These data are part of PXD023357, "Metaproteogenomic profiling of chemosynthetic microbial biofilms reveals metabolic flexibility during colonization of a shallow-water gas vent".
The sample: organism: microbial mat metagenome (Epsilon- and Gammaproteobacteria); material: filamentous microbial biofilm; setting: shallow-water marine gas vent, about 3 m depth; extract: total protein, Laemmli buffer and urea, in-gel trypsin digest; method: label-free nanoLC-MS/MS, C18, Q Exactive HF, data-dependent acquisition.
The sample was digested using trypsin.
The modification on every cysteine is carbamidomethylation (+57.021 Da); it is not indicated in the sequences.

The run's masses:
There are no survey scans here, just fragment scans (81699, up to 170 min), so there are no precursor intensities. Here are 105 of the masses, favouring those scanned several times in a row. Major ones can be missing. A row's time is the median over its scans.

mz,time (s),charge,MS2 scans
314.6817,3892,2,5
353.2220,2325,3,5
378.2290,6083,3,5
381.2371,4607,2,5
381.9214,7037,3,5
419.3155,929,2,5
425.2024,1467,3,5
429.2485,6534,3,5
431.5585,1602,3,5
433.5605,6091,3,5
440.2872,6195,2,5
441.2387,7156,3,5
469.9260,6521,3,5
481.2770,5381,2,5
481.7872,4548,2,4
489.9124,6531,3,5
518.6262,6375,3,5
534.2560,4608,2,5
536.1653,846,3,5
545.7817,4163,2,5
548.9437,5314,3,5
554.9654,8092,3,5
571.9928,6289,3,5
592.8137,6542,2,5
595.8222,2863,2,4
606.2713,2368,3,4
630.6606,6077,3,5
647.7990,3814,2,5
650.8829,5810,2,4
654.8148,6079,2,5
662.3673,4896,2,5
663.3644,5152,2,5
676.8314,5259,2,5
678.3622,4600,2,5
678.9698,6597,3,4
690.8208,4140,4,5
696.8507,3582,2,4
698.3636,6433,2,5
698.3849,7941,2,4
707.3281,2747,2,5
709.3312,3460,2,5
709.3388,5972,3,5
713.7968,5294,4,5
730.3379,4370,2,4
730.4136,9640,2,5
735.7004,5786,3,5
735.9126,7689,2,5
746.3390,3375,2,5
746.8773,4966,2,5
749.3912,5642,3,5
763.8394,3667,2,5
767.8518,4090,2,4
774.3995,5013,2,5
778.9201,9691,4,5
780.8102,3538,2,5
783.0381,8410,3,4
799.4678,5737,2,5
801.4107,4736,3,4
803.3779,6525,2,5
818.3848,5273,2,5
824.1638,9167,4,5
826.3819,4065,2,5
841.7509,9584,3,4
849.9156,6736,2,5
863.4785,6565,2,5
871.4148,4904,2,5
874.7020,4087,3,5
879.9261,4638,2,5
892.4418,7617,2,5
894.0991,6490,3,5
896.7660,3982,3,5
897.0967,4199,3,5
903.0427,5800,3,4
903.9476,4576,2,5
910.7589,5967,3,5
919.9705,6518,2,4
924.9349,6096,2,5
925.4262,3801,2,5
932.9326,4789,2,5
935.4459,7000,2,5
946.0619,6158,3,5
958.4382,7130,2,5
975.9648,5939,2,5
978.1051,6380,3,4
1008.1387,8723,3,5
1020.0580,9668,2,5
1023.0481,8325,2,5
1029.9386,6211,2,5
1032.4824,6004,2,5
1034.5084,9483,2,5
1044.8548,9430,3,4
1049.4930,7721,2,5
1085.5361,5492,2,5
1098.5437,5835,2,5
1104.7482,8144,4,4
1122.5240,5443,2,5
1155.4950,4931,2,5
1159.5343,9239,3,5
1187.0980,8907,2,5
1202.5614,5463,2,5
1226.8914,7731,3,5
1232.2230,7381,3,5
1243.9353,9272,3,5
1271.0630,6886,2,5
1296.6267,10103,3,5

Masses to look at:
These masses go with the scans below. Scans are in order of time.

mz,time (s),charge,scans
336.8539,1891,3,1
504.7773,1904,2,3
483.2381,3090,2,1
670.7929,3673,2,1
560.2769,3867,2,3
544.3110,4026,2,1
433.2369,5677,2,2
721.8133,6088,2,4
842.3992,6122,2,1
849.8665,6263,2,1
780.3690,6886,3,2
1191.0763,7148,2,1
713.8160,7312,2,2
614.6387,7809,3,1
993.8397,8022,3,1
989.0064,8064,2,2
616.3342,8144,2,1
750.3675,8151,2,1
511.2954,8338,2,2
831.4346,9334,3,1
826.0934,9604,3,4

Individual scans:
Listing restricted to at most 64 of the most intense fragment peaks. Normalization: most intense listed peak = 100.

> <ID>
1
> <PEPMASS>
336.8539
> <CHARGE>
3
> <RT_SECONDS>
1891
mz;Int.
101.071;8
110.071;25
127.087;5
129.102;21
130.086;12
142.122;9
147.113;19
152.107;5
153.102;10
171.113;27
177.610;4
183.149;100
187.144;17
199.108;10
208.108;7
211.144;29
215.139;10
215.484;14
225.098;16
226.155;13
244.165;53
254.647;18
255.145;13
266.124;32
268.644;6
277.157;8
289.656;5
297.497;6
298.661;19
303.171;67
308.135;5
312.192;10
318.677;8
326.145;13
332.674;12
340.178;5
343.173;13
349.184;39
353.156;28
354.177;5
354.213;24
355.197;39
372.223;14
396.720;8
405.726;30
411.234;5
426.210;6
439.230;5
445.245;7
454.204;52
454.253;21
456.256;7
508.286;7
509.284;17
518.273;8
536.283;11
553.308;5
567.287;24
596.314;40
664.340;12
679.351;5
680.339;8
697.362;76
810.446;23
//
Candidate: TPLSTHQPK
ID confidence: 90%
Other candidates: TPLTSHQPK, 5%
Two adjacent residues could be the other way round.
What each peak is (best match):
  147.113 y1
  244.165 y2
  372.223 y3
  509.284 y4
  255.145 y4^2
  697.362 y6
  349.184 y6^2
  810.446 y7
  405.726 y7^2
  454.253 y8^2
  303.171 y8^3
  199.108 b2
  312.192 b3
  129.102 y1-H2O
  130.086 y1-NH3
  226.155 y2-H2O
  354.213 y3-H2O
  355.197 y3-NH3
  679.351 y6-H2O
  680.339 y6-NH3
  340.178 y6-H2O^2
  396.720 y7-H2O^2
  445.245 y8-H2O^2
  171.113 a2
  308.135 STH-H2O internal
  326.145 STH internal
  439.230 LSTH internal
  454.204 STHQ internal
  536.283 PLSTH internal
  664.340 PLSTHQ internal
  101.071 Q immonium
  110.071 H immonium

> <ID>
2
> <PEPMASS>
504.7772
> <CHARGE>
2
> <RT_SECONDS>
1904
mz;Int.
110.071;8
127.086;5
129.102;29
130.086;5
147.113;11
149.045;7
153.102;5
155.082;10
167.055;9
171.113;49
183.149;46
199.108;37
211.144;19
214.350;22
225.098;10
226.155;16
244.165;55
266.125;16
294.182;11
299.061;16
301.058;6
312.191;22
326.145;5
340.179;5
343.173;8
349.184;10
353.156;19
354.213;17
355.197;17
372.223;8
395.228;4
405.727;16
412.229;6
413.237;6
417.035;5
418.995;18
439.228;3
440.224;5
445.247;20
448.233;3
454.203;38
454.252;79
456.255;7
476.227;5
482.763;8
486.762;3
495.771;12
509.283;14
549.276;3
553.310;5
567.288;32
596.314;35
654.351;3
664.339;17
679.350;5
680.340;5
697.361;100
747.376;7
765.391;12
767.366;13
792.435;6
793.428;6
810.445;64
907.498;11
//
Same neutral mass as scan 1, in a different charge state and at about the same time. The peaks in common include that scan's y2, y3, y4, y6, y6^2, y7, y7^2 and y8^2.
Candidate: TPLSTHQPK
ID confidence: 80%
Other candidates: TPLTSHQPK, 20%
Two adjacent residues could be the other way round.
What each peak is (best match):
  147.113 y1
  244.165 y2
  372.223 y3
  509.283 y4
  697.361 y6
  349.184 y6^2
  810.445 y7
  405.727 y7^2
  907.498 y8
  454.252 y8^2
  199.108 b2
  312.191 b3
  765.391 b7
  129.102 y1-H2O
  130.086 y1-NH3
  226.155 y2-H2O
  354.213 y3-H2O
  355.197 y3-NH3
  679.350 y6-H2O
  680.340 y6-NH3
  340.179 y6-H2O^2
  792.435 y7-H2O
  445.247 y8-H2O^2
  294.182 b3-H2O
  747.376 b7-H2O
  171.113 a2
  495.771 prec-H2O^2
  183.149 PL-CO internal
  211.144 PL internal
  266.125 HQ internal
  326.145 STH internal
  439.228 LSTH internal
  454.203 STHQ internal
  664.339 PLSTHQ internal
  110.071 H immonium

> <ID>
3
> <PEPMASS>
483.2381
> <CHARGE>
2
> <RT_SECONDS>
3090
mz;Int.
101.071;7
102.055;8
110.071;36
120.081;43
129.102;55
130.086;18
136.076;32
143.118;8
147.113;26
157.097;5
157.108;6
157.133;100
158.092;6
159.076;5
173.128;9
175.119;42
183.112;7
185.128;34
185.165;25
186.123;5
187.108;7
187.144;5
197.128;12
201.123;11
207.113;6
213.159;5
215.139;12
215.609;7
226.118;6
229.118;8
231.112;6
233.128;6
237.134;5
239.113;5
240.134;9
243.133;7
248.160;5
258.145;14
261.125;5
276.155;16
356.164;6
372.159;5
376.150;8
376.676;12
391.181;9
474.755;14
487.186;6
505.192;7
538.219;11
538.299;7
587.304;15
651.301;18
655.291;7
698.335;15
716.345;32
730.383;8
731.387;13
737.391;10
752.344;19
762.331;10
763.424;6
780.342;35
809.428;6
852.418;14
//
Candidate: ALELM(+15.99)DEK picked at isotope +1
ID confidence: 99%
What each peak is:
  147.113 y1
  276.155 y2
  391.181 y3
  538.219 y4
  651.301 y5
  780.342 y6
  185.128 b2
  129.102 y1-H2O
  130.086 y1-NH3
  258.145 y2-H2O
  587.304 y5-CH4SO
  716.345 y6-CH4SO
  762.331 y6-H2O
  157.133 a2
  376.150 LM(+15.99)D internal
  505.192 ELM(+15.99)D internal
  102.055 E immonium

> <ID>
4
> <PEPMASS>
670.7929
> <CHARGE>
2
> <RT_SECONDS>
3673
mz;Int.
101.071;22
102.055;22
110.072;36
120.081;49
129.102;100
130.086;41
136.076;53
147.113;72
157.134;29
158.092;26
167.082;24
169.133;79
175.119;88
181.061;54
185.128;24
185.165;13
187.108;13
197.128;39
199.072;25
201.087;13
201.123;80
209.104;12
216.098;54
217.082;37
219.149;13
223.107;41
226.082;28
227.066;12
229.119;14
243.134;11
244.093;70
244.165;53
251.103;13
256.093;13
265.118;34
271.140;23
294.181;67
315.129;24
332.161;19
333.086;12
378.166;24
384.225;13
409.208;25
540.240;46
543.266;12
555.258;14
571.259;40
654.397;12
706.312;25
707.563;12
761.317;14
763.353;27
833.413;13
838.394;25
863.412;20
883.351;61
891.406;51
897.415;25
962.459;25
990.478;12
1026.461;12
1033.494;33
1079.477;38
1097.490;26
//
Candidate: NEAEDVQNM(+15.99)FK
ID confidence: 99%
What each peak is:
  147.113 y1
  294.181 y2
  555.258 y4
  897.415 y7
  1026.461 y8
  1097.490 y9
  244.093 b2
  315.129 b3
  129.102 y1-H2O
  130.086 y1-NH3
  833.413 y7-CH4SO
  962.459 y8-CH4SO
  1033.494 y9-CH4SO
  1079.477 y9-H2O
  540.240 y9-H2O^2
  226.082 b2-H2O
  227.066 b2-NH3
  216.098 a2
  101.071 Q immonium
  102.055 E immonium
  120.081 F immonium

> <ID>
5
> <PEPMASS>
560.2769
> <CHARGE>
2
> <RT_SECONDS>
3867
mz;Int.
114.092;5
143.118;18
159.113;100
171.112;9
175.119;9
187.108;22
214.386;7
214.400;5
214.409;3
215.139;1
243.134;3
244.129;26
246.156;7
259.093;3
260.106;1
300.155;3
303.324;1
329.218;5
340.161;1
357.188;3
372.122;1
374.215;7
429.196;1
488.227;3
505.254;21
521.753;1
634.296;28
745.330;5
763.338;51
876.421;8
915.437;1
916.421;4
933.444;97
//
Candidate: SVGLET(+27.99)MQAR
ID confidence: 90%
What each peak is:
  175.119 y1
  246.156 y2
  374.215 y3
  505.254 y4
  634.296 y5
  763.338 y6
  876.421 y7
  933.444 y8
  187.108 b2
  244.129 b3
  357.188 y3-NH3
  488.227 y4-NH3
  745.330 y6-H2O
  915.437 y8-H2O
  916.421 y8-NH3
  159.113 a2
  143.118 GL-CO internal
  171.112 GL internal
  215.139 LE-CO internal
  243.134 LE internal
  259.093 ET(+27.99) internal
  260.106 MQ internal
  300.155 GLE internal
  429.196 GLET(+27.99) internal

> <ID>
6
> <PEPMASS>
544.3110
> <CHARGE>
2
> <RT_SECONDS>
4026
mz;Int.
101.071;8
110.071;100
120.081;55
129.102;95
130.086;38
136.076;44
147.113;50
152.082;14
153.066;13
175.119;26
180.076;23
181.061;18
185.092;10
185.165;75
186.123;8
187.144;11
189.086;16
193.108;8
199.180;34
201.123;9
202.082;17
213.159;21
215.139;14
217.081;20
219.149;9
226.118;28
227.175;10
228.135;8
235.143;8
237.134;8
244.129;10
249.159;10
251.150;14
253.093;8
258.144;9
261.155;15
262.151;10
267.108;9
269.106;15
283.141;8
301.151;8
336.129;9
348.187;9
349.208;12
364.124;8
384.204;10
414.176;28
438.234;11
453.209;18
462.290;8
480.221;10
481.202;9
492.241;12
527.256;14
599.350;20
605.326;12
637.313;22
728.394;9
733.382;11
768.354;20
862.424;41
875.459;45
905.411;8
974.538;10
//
Candidate: IVFEHLTTK
ID confidence: 99%
What each peak is:
  147.113 y1
  349.208 y3
  462.290 y4
  599.350 y5
  728.394 y6
  875.459 y7
  438.234 y7^2
  974.538 y8
  213.159 b2
  129.102 y1-H2O
  130.086 y1-NH3
  185.165 a2
  414.176 FEH internal
  110.071 H immonium
  120.081 F immonium

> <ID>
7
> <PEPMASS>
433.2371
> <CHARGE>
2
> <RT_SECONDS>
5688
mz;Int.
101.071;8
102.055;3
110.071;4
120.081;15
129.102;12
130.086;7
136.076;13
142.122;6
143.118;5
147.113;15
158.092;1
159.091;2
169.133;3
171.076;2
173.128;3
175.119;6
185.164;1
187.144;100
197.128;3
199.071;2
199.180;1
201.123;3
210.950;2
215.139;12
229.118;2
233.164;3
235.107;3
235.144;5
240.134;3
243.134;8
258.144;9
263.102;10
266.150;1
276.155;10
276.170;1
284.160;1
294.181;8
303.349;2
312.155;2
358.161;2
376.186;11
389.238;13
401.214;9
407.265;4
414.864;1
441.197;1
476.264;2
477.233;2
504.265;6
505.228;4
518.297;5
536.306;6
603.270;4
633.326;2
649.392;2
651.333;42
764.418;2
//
Candidate: TIFDLEK
ID confidence: 95%
What each peak is:
  147.113 y1
  276.155 y2
  389.238 y3
  504.265 y4
  651.333 y5
  764.418 y6
  215.139 b2
  477.233 b4
  129.102 y1-H2O
  130.086 y1-NH3
  258.144 y2-H2O
  633.326 y5-H2O
  197.128 b2-H2O
  187.144 a2
  201.123 DL-CO internal
  229.118 DL internal
  235.107 FD-CO internal
  243.134 LE internal
  263.102 FD internal
  358.161 DLE internal
  376.186 IFD internal
  505.228 FDLE internal
  102.055 E immonium
  120.081 F immonium

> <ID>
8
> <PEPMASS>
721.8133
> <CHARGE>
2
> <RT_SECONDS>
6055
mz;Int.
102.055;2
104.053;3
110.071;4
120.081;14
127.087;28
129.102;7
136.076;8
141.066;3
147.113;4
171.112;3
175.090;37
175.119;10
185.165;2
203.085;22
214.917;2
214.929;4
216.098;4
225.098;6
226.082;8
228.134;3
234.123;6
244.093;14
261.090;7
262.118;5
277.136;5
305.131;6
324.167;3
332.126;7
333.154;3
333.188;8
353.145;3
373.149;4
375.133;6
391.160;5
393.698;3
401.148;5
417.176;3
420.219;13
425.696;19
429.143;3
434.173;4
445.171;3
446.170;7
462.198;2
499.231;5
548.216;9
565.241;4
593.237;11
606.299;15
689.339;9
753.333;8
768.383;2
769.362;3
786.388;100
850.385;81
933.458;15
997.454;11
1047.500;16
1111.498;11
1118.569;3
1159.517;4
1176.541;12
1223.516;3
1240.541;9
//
Candidate: AMENFPM(+15.99)WSGTR
ID confidence: 99%
What each peak is:
  175.119 y1
  333.188 y3
  420.219 y4
  606.299 y5
  753.333 y6
  850.385 y7
  425.696 y7^2
  997.454 y8
  499.231 y8^2
  1111.498 y9
  1240.541 y10
  203.085 b2
  332.126 b3
  446.170 b4
  593.237 b5
  689.339 y6-CH4SO
  786.388 y7-CH4SO
  393.698 y7-CH4SO^2
  933.458 y8-CH4SO
  1047.500 y9-CH4SO
  1176.541 y10-CH4SO
  1223.516 y10-NH3
  429.143 b4-NH3
  175.090 a2
  565.241 a5
  216.098 EN-CO internal
  226.082 EN-H2O internal
  234.123 NF-CO internal
  244.093 EN internal
  261.090 ME internal
  262.118 NF internal
  373.149 ENF-H2O internal
  375.133 MEN internal
  391.160 ENF internal
  102.055 E immonium
  104.053 M immonium
  120.081 F immonium

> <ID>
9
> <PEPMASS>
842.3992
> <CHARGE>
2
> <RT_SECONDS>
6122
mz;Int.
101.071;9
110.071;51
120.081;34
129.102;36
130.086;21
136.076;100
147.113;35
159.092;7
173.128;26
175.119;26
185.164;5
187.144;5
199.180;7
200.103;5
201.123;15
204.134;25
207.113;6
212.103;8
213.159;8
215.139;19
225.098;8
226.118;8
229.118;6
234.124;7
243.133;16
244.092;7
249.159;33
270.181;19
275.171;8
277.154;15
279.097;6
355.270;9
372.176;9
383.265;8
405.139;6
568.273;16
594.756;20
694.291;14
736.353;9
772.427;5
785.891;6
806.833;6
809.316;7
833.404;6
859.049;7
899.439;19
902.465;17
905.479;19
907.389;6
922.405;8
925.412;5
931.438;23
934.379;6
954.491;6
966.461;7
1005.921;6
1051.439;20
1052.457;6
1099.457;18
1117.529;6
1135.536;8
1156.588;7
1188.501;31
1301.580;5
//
Candidate: no confident match

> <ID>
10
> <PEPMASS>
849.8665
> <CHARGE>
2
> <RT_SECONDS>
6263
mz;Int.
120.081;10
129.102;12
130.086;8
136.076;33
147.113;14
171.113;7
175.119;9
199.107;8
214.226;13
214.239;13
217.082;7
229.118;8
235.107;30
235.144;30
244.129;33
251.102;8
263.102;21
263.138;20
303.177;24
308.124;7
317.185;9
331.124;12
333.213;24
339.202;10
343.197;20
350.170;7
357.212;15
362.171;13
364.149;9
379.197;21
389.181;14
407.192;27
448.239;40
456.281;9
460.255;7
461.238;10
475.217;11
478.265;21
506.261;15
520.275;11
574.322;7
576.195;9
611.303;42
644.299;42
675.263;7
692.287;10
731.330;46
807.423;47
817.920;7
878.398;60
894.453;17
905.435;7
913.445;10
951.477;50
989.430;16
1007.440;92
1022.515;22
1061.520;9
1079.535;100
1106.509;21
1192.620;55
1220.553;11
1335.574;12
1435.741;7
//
Candidate: DFTDNVEFSPEDAGR
ID confidence: 99%
What each peak is:
  175.119 y1
  303.177 y3
  644.299 y6
  731.330 y7
  878.398 y8
  1007.440 y9
  1106.509 y10
  1220.553 y11
  1335.574 y12
  263.102 b2
  364.149 b3
  692.287 b6
  989.430 y9-H2O
  576.195 b5-NH3
  675.263 b6-NH3
  235.107 a2
  331.124 TDN internal
  120.081 F immonium

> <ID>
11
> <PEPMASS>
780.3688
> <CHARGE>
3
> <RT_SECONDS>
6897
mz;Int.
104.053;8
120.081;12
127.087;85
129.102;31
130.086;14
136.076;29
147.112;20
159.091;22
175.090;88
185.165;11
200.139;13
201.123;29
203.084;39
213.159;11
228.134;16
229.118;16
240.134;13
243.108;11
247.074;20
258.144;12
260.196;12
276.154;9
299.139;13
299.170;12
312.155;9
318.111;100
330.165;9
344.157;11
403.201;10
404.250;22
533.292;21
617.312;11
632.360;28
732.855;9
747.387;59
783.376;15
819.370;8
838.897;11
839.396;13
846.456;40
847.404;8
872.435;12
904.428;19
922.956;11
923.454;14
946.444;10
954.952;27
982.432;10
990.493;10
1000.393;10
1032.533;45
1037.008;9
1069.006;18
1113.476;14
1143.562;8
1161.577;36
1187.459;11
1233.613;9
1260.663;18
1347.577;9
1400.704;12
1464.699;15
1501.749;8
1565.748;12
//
Candidate: AMELTN(+0.98)QTGMVEWVDVEKEK picked at isotope +1
ID confidence: 80%
Other candidates: AMELTNQ(+0.98)TGMVEWVDVEKEK picked at isotope +1, 10%
What each peak is (best match):
  147.112 y1
  276.154 y2
  404.250 y3
  533.292 y4
  632.360 y5
  747.387 y6
  846.456 y7
  1032.533 y8
  1161.577 y9
  203.084 b2
  129.102 y1-H2O
  130.086 y1-NH3
  258.144 y2-H2O
  1143.562 y9-H2O
  175.090 a2
  312.155 LTN(+0.98)-H2O internal
  330.165 LTN(+0.98) internal
  104.053 M immonium
  159.091 W immonium

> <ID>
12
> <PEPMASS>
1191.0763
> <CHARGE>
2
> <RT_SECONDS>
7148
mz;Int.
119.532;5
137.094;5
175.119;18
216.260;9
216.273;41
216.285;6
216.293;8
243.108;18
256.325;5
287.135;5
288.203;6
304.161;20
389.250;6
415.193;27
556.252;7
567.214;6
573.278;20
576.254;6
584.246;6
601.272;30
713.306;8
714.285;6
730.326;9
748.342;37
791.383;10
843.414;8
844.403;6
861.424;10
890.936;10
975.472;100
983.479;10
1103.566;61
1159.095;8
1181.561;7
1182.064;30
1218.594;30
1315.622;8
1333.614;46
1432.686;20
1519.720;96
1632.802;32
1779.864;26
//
Candidate: ATNQWFISVDDKPSGSEETLR picked at isotope +1
ID confidence: 99%
What each peak is:
  175.119 y1
  288.203 y2
  389.250 y3
  791.383 y7
  975.472 y9
  1103.566 y10
  1218.594 y11
  1333.614 y12
  1432.686 y13
  1519.720 y14
  1632.802 y15
  1779.864 y16
  983.479 y17^2
  287.135 b3
  415.193 b4
  601.272 b5
  748.342 b6
  861.424 b7
  1315.622 y12-H2O
  584.246 b5-NH3
  730.326 b6-H2O
  843.414 b7-H2O
  844.403 b7-NH3
  573.278 a5
  1181.561 prec-H2O^2
  1182.064 prec-NH3^2
  243.108 NQ internal
  576.254 NQWF internal

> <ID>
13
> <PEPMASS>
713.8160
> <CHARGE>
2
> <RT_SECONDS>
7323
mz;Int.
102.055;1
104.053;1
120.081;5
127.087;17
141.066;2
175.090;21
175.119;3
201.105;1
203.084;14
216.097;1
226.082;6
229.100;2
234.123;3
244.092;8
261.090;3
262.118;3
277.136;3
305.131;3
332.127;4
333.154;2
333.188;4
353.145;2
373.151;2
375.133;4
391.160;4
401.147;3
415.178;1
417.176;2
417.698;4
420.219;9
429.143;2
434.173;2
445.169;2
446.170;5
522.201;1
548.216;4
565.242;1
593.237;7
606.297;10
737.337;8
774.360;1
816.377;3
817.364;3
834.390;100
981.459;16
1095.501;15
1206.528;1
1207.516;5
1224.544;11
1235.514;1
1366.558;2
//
Against scan 8, the neutral mass is about 15.99 Da lighter. Recurring here: scan 8's b2, b3, b4, b5, y1, y3, y4 and y5. Moved by the same mass, divided by the ion's charge: scan 8's y6 to 737.337, y7 to 834.390, y7^2 to 417.698, y8 to 981.459, y9 to 1095.501.
Candidate: AMENFPMWSGTR
ID confidence: 99%
What each peak is:
  175.119 y1
  333.188 y3
  420.219 y4
  606.297 y5
  737.337 y6
  834.390 y7
  417.698 y7^2
  981.459 y8
  1095.501 y9
  1224.544 y10
  203.084 b2
  332.127 b3
  446.170 b4
  593.237 b5
  816.377 y7-H2O
  817.364 y7-NH3
  1206.528 y10-H2O
  1207.516 y10-NH3
  429.143 b4-NH3
  175.090 a2
  565.242 a5
  201.105 PM-CO internal
  216.097 EN-CO internal
  226.082 EN-H2O internal
  229.100 PM internal
  234.123 NF-CO internal
  244.092 EN internal
  261.090 ME internal
  262.118 NF internal
  373.151 ENF-H2O internal
  375.133 MEN internal
  391.160 ENF internal
  415.178 PMW internal
  522.201 MENF internal
  102.055 E immonium
  104.053 M immonium
  120.081 F immonium

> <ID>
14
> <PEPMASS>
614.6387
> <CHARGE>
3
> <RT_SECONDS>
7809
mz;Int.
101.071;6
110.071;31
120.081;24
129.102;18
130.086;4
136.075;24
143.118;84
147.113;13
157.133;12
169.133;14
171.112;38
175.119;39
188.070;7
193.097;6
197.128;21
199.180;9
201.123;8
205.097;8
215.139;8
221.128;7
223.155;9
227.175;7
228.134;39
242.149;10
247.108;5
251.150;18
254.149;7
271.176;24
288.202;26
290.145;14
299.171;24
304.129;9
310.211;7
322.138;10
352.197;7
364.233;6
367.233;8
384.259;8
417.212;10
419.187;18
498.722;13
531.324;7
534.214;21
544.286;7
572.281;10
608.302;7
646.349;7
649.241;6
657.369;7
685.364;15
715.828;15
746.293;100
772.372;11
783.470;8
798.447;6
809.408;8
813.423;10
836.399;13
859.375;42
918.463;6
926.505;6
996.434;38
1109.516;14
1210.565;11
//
Candidate: GLGALGYTLHLPDDEDR
ID confidence: 99%
What each peak is:
  175.119 y1
  290.145 y2
  419.187 y3
  534.214 y4
  649.241 y5
  746.293 y6
  859.375 y7
  996.434 y8
  498.722 y8^2
  1109.516 y9
  1210.565 y10
  715.828 y12^2
  772.372 y13^2
  836.399 y15^2
  171.112 b2
  228.134 b3
  299.171 b4
  143.118 a2
  271.176 a4
  197.128 TL-H2O internal
  215.139 TL internal
  223.155 LH-CO internal
  242.149 LGA internal
  251.150 LH internal
  304.129 GYT-H2O internal
  322.138 GYT internal
  352.197 TLH internal
  364.233 LHL internal
  110.071 H immonium
  136.075 Y immonium

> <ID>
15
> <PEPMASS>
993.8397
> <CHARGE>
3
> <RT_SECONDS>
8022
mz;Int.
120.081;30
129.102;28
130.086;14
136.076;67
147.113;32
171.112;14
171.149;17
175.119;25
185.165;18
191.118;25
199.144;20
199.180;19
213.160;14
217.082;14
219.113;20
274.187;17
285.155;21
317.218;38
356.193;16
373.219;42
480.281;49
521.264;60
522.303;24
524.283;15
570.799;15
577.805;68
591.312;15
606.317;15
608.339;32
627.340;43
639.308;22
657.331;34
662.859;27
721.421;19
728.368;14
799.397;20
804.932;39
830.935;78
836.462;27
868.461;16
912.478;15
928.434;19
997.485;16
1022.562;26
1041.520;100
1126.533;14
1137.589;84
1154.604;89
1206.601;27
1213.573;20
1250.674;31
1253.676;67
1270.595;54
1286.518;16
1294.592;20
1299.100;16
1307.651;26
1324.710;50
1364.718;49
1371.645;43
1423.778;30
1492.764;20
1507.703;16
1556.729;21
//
Candidate: IIADRDDIELVAVNATGSEEM(+15.99)IQYGLK
ID confidence: 99%
What each peak is:
  147.113 y1
  317.218 y3
  480.281 y4
  608.339 y5
  721.421 y6
  868.461 y7
  1213.573 y10
  1270.595 y11
  1371.645 y12
  1556.729 y14
  799.397 b7
  912.478 b8
  1041.520 b9
  521.264 b9^2
  1154.604 b10
  577.805 b10^2
  1253.676 b11
  627.340 b11^2
  1324.710 b12
  662.859 b12^2
  1423.778 b13
  804.932 b15^2
  129.102 y1-H2O
  130.086 y1-NH3
  591.312 y5-NH3
  1206.601 y11-CH4SO
  1307.651 y12-CH4SO
  199.180 a2
  171.112 VA internal
  185.165 LV-CO internal
  213.160 LV internal
  217.082 SE internal
  285.155 AVN internal
  356.193 AVNA internal
  136.076 Y immonium

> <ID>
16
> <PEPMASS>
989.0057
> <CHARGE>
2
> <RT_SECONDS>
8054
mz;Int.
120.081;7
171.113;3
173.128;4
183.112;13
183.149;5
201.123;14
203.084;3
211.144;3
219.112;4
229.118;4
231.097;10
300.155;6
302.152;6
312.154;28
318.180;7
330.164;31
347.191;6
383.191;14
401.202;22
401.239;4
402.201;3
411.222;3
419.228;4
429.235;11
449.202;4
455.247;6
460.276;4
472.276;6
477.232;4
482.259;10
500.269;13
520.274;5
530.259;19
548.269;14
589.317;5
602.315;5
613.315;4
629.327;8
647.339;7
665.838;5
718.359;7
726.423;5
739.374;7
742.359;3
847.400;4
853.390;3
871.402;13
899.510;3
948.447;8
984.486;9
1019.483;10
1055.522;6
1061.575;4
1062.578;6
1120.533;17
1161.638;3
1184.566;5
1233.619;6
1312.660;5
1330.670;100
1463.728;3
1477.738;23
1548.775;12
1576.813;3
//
Candidate: unidentified

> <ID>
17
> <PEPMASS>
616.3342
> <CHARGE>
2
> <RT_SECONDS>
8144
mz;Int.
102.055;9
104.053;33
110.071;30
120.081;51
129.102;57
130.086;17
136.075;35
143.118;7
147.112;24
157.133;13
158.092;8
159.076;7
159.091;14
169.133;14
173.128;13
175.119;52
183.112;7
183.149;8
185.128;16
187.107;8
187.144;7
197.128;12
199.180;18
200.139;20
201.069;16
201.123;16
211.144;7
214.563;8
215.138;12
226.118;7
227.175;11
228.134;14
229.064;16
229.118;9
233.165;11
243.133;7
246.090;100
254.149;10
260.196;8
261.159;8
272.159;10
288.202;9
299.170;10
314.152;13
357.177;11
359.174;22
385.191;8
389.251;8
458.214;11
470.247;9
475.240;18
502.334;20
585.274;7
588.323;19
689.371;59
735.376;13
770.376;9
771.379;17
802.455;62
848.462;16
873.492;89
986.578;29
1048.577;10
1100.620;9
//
Candidate: MNIALTIWNR
ID confidence: 99%
What each peak is:
  175.119 y1
  475.240 y3
  588.323 y4
  689.371 y5
  802.455 y6
  873.492 y7
  986.578 y8
  1100.620 y9
  246.090 b2
  359.174 b3
  158.092 y1-NH3
  458.214 y3-NH3
  229.064 b2-NH3
  157.133 IA-CO internal
  185.128 IA internal
  187.144 LT-CO internal
  197.128 LT-H2O internal
  200.139 NI-CO internal
  215.138 LT internal
  228.134 NI internal
  299.170 NIA internal
  104.053 M immonium
  159.091 W immonium

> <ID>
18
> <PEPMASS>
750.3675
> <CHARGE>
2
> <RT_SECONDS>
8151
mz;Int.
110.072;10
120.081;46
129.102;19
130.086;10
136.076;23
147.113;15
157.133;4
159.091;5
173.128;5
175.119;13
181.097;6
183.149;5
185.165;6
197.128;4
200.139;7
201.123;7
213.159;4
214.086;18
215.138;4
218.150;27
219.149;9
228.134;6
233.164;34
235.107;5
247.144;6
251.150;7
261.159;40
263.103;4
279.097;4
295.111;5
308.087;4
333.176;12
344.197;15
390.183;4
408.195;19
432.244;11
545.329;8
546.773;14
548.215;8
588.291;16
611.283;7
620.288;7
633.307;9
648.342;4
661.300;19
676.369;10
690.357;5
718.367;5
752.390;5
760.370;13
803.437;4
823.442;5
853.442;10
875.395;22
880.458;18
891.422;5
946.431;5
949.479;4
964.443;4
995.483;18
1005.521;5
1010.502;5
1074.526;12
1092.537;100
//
Candidate: LFM(+15.99)PN(+0.98)GFMIVDAK
ID confidence: 99%
What each peak is:
  147.113 y1
  218.150 y2
  333.176 y3
  432.244 y4
  545.329 y5
  676.369 y6
  823.442 y7
  880.458 y8
  995.483 y9
  1092.537 y10
  546.773 y10^2
  620.288 y11^2
  261.159 b2
  408.195 b3
  129.102 y1-H2O
  130.086 y1-NH3
  200.139 y2-H2O
  201.123 y2-NH3
  1074.526 y10-H2O
  588.291 y11-CH4SO^2
  611.283 y11-H2O^2
  344.197 b3-CH4SO
  390.183 b3-H2O
  760.370 b7-CH4SO
  233.164 a2
  718.367 prec-CH4SO^2
  185.165 IV-CO internal
  213.159 IV internal
  295.111 FM(+15.99) internal
  548.215 PN(+0.98)GFM internal
  661.300 PN(+0.98)GFMI internal
  120.081 F immonium

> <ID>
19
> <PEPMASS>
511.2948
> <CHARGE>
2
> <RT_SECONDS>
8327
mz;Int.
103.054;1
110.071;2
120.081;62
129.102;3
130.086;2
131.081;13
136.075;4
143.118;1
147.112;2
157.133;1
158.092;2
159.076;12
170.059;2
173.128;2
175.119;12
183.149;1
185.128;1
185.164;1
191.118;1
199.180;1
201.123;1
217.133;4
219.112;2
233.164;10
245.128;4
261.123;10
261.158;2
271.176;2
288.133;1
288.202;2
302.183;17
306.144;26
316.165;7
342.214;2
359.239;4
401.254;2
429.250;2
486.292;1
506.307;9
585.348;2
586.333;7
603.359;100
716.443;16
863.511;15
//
Candidate: SAFLPFALR
ID confidence: 99%
What each peak is:
  175.119 y1
  288.202 y2
  359.239 y3
  506.307 y4
  603.359 y5
  302.183 y5^2
  716.443 y6
  863.511 y7
  159.076 b2
  306.144 b3
  158.092 y1-NH3
  271.176 y2-NH3
  342.214 y3-NH3
  586.333 y5-NH3
  288.133 b3-H2O
  131.081 a2
  157.133 AL-CO internal
  185.128 AL internal
  191.118 AF-CO internal
  217.133 PF-CO internal
  219.112 AF internal
  233.164 FL-CO internal
  245.128 PF internal
  261.158 FL internal
  316.165 PFA internal
  429.250 AFLP internal
  120.081 F immonium

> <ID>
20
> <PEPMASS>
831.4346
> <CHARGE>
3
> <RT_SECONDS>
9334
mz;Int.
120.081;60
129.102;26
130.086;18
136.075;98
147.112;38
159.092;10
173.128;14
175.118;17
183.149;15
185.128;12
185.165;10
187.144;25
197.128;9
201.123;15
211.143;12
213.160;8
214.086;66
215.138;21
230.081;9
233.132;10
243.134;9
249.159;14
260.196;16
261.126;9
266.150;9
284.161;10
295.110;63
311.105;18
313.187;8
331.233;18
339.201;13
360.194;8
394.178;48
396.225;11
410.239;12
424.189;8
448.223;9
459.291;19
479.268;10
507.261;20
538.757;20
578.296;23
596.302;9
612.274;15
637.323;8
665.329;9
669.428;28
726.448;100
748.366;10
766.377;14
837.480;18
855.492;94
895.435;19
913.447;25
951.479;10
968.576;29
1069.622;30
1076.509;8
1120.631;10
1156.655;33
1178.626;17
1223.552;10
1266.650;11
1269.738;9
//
Candidate: FM(+15.99)VIASTFYM(+15.99)LSTIEGPIQAIK
ID confidence: 99%
What each peak is:
  147.112 y1
  260.196 y2
  331.233 y3
  459.291 y4
  669.428 y6
  726.448 y7
  855.492 y8
  968.576 y9
  1069.622 y10
  1156.655 y11
  1269.738 y12
  295.110 b2
  394.178 b3
  507.261 b4
  578.296 b5
  665.329 b6
  766.377 b7
  913.447 b8
  1076.509 b9
  1223.552 b10
  129.102 y1-H2O
  130.086 y1-NH3
  837.480 y8-H2O
  748.366 b7-H2O
  895.435 b8-H2O
  479.268 a4
  173.128 LS-CO internal
  183.149 PI-CO internal
  185.128 IA internal
  185.165 VI-CO internal
  187.144 TI-CO internal
  197.128 TI-H2O internal
  201.123 LS internal
  211.143 PI internal
  213.160 VI internal
  215.138 TI internal
  233.132 M(+15.99)L-CO internal
  243.134 IE internal
  261.126 M(+15.99)L internal
  311.105 YM(+15.99) internal
  313.187 IQA internal
  339.201 PIQ internal
  360.194 M(+15.99)VI internal
  396.225 GPIQ internal
  410.239 PIQA internal
  424.189 YM(+15.99)L internal
  120.081 F immonium
  136.075 Y immonium

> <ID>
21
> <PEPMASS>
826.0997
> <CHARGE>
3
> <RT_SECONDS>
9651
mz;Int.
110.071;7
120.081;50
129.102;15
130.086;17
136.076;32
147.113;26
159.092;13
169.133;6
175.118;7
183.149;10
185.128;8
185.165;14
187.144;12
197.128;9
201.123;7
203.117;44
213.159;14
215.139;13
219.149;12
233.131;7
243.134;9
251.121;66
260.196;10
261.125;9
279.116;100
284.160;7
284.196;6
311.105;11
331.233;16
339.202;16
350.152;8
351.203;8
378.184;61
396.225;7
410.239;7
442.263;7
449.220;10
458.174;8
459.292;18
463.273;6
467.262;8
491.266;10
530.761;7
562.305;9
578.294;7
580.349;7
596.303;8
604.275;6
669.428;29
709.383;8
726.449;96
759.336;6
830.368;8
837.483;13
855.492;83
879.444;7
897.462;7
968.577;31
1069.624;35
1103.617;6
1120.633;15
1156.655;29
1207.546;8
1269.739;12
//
Compared with scan 20, this peptide measures about 16.00 Da lighter. Shared peaks include scan 20's y4, y6, y7, y8, y9, y10, y11 and y12. Shifted by that mass: that scan's b3 to 378.184, b4 to 491.266, b5 to 562.305, b10 to 1207.546.
Candidate: FMVIASTFYM(+15.99)LSTIEGPIQAIK
ID confidence: 99%
What each peak is:
  147.113 y1
  260.196 y2
  331.233 y3
  459.292 y4
  669.428 y6
  726.449 y7
  855.492 y8
  968.577 y9
  1069.624 y10
  1156.655 y11
  1269.739 y12
  279.116 b2
  378.184 b3
  491.266 b4
  562.305 b5
  1207.546 b10
  129.102 y1-H2O
  130.086 y1-NH3
  442.263 y4-NH3
  837.483 y8-H2O
  879.444 b8-H2O
  251.121 a2
  463.273 a4
  185.128 IA internal
  185.165 VI-CO internal
  187.144 TI-CO internal
  197.128 TI-H2O internal
  201.123 LS internal
  213.159 VI internal
  215.139 TI internal
  233.131 M(+15.99)L-CO internal
  243.134 IE internal
  261.125 M(+15.99)L internal
  284.196 VIA internal
  311.105 YM(+15.99) internal
  339.202 PIQ internal
  396.225 GPIQ internal
  410.239 PIQA internal
  458.174 FYM(+15.99) internal
  120.081 F immonium
  136.076 Y immonium

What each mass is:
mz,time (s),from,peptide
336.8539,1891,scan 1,TPLSTHQPK
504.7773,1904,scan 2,TPLSTHQPK (uncertain)
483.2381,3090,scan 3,ALELM(+15.99)DEK picked at isotope +1
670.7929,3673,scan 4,NEAEDVQNM(+15.99)FK
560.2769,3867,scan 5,SVGLET(+27.99)MQAR
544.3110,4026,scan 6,IVFEHLTTK
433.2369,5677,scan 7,TIFDLEK
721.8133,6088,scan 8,AMENFPM(+15.99)WSGTR
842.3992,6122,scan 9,unlabelled
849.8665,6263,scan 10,DFTDNVEFSPEDAGR
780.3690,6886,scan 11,AMELTN(+0.98)QTGMVEWVDVEKEK picked at isotope +1 (uncertain)
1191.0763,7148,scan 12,ATNQWFISVDDKPSGSEETLR picked at isotope +1
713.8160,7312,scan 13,AMENFPMWSGTR
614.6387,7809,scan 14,GLGALGYTLHLPDDEDR
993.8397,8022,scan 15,IIADRDDIELVAVNATGSEEM(+15.99)IQYGLK
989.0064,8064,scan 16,unlabelled
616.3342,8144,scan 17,MNIALTIWNR
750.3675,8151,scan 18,LFM(+15.99)PN(+0.98)GFMIVDAK
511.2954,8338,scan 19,SAFLPFALR
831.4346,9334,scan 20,FM(+15.99)VIASTFYM(+15.99)LSTIEGPIQAIK
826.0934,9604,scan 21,FMVIASTFYM(+15.99)LSTIEGPIQAIK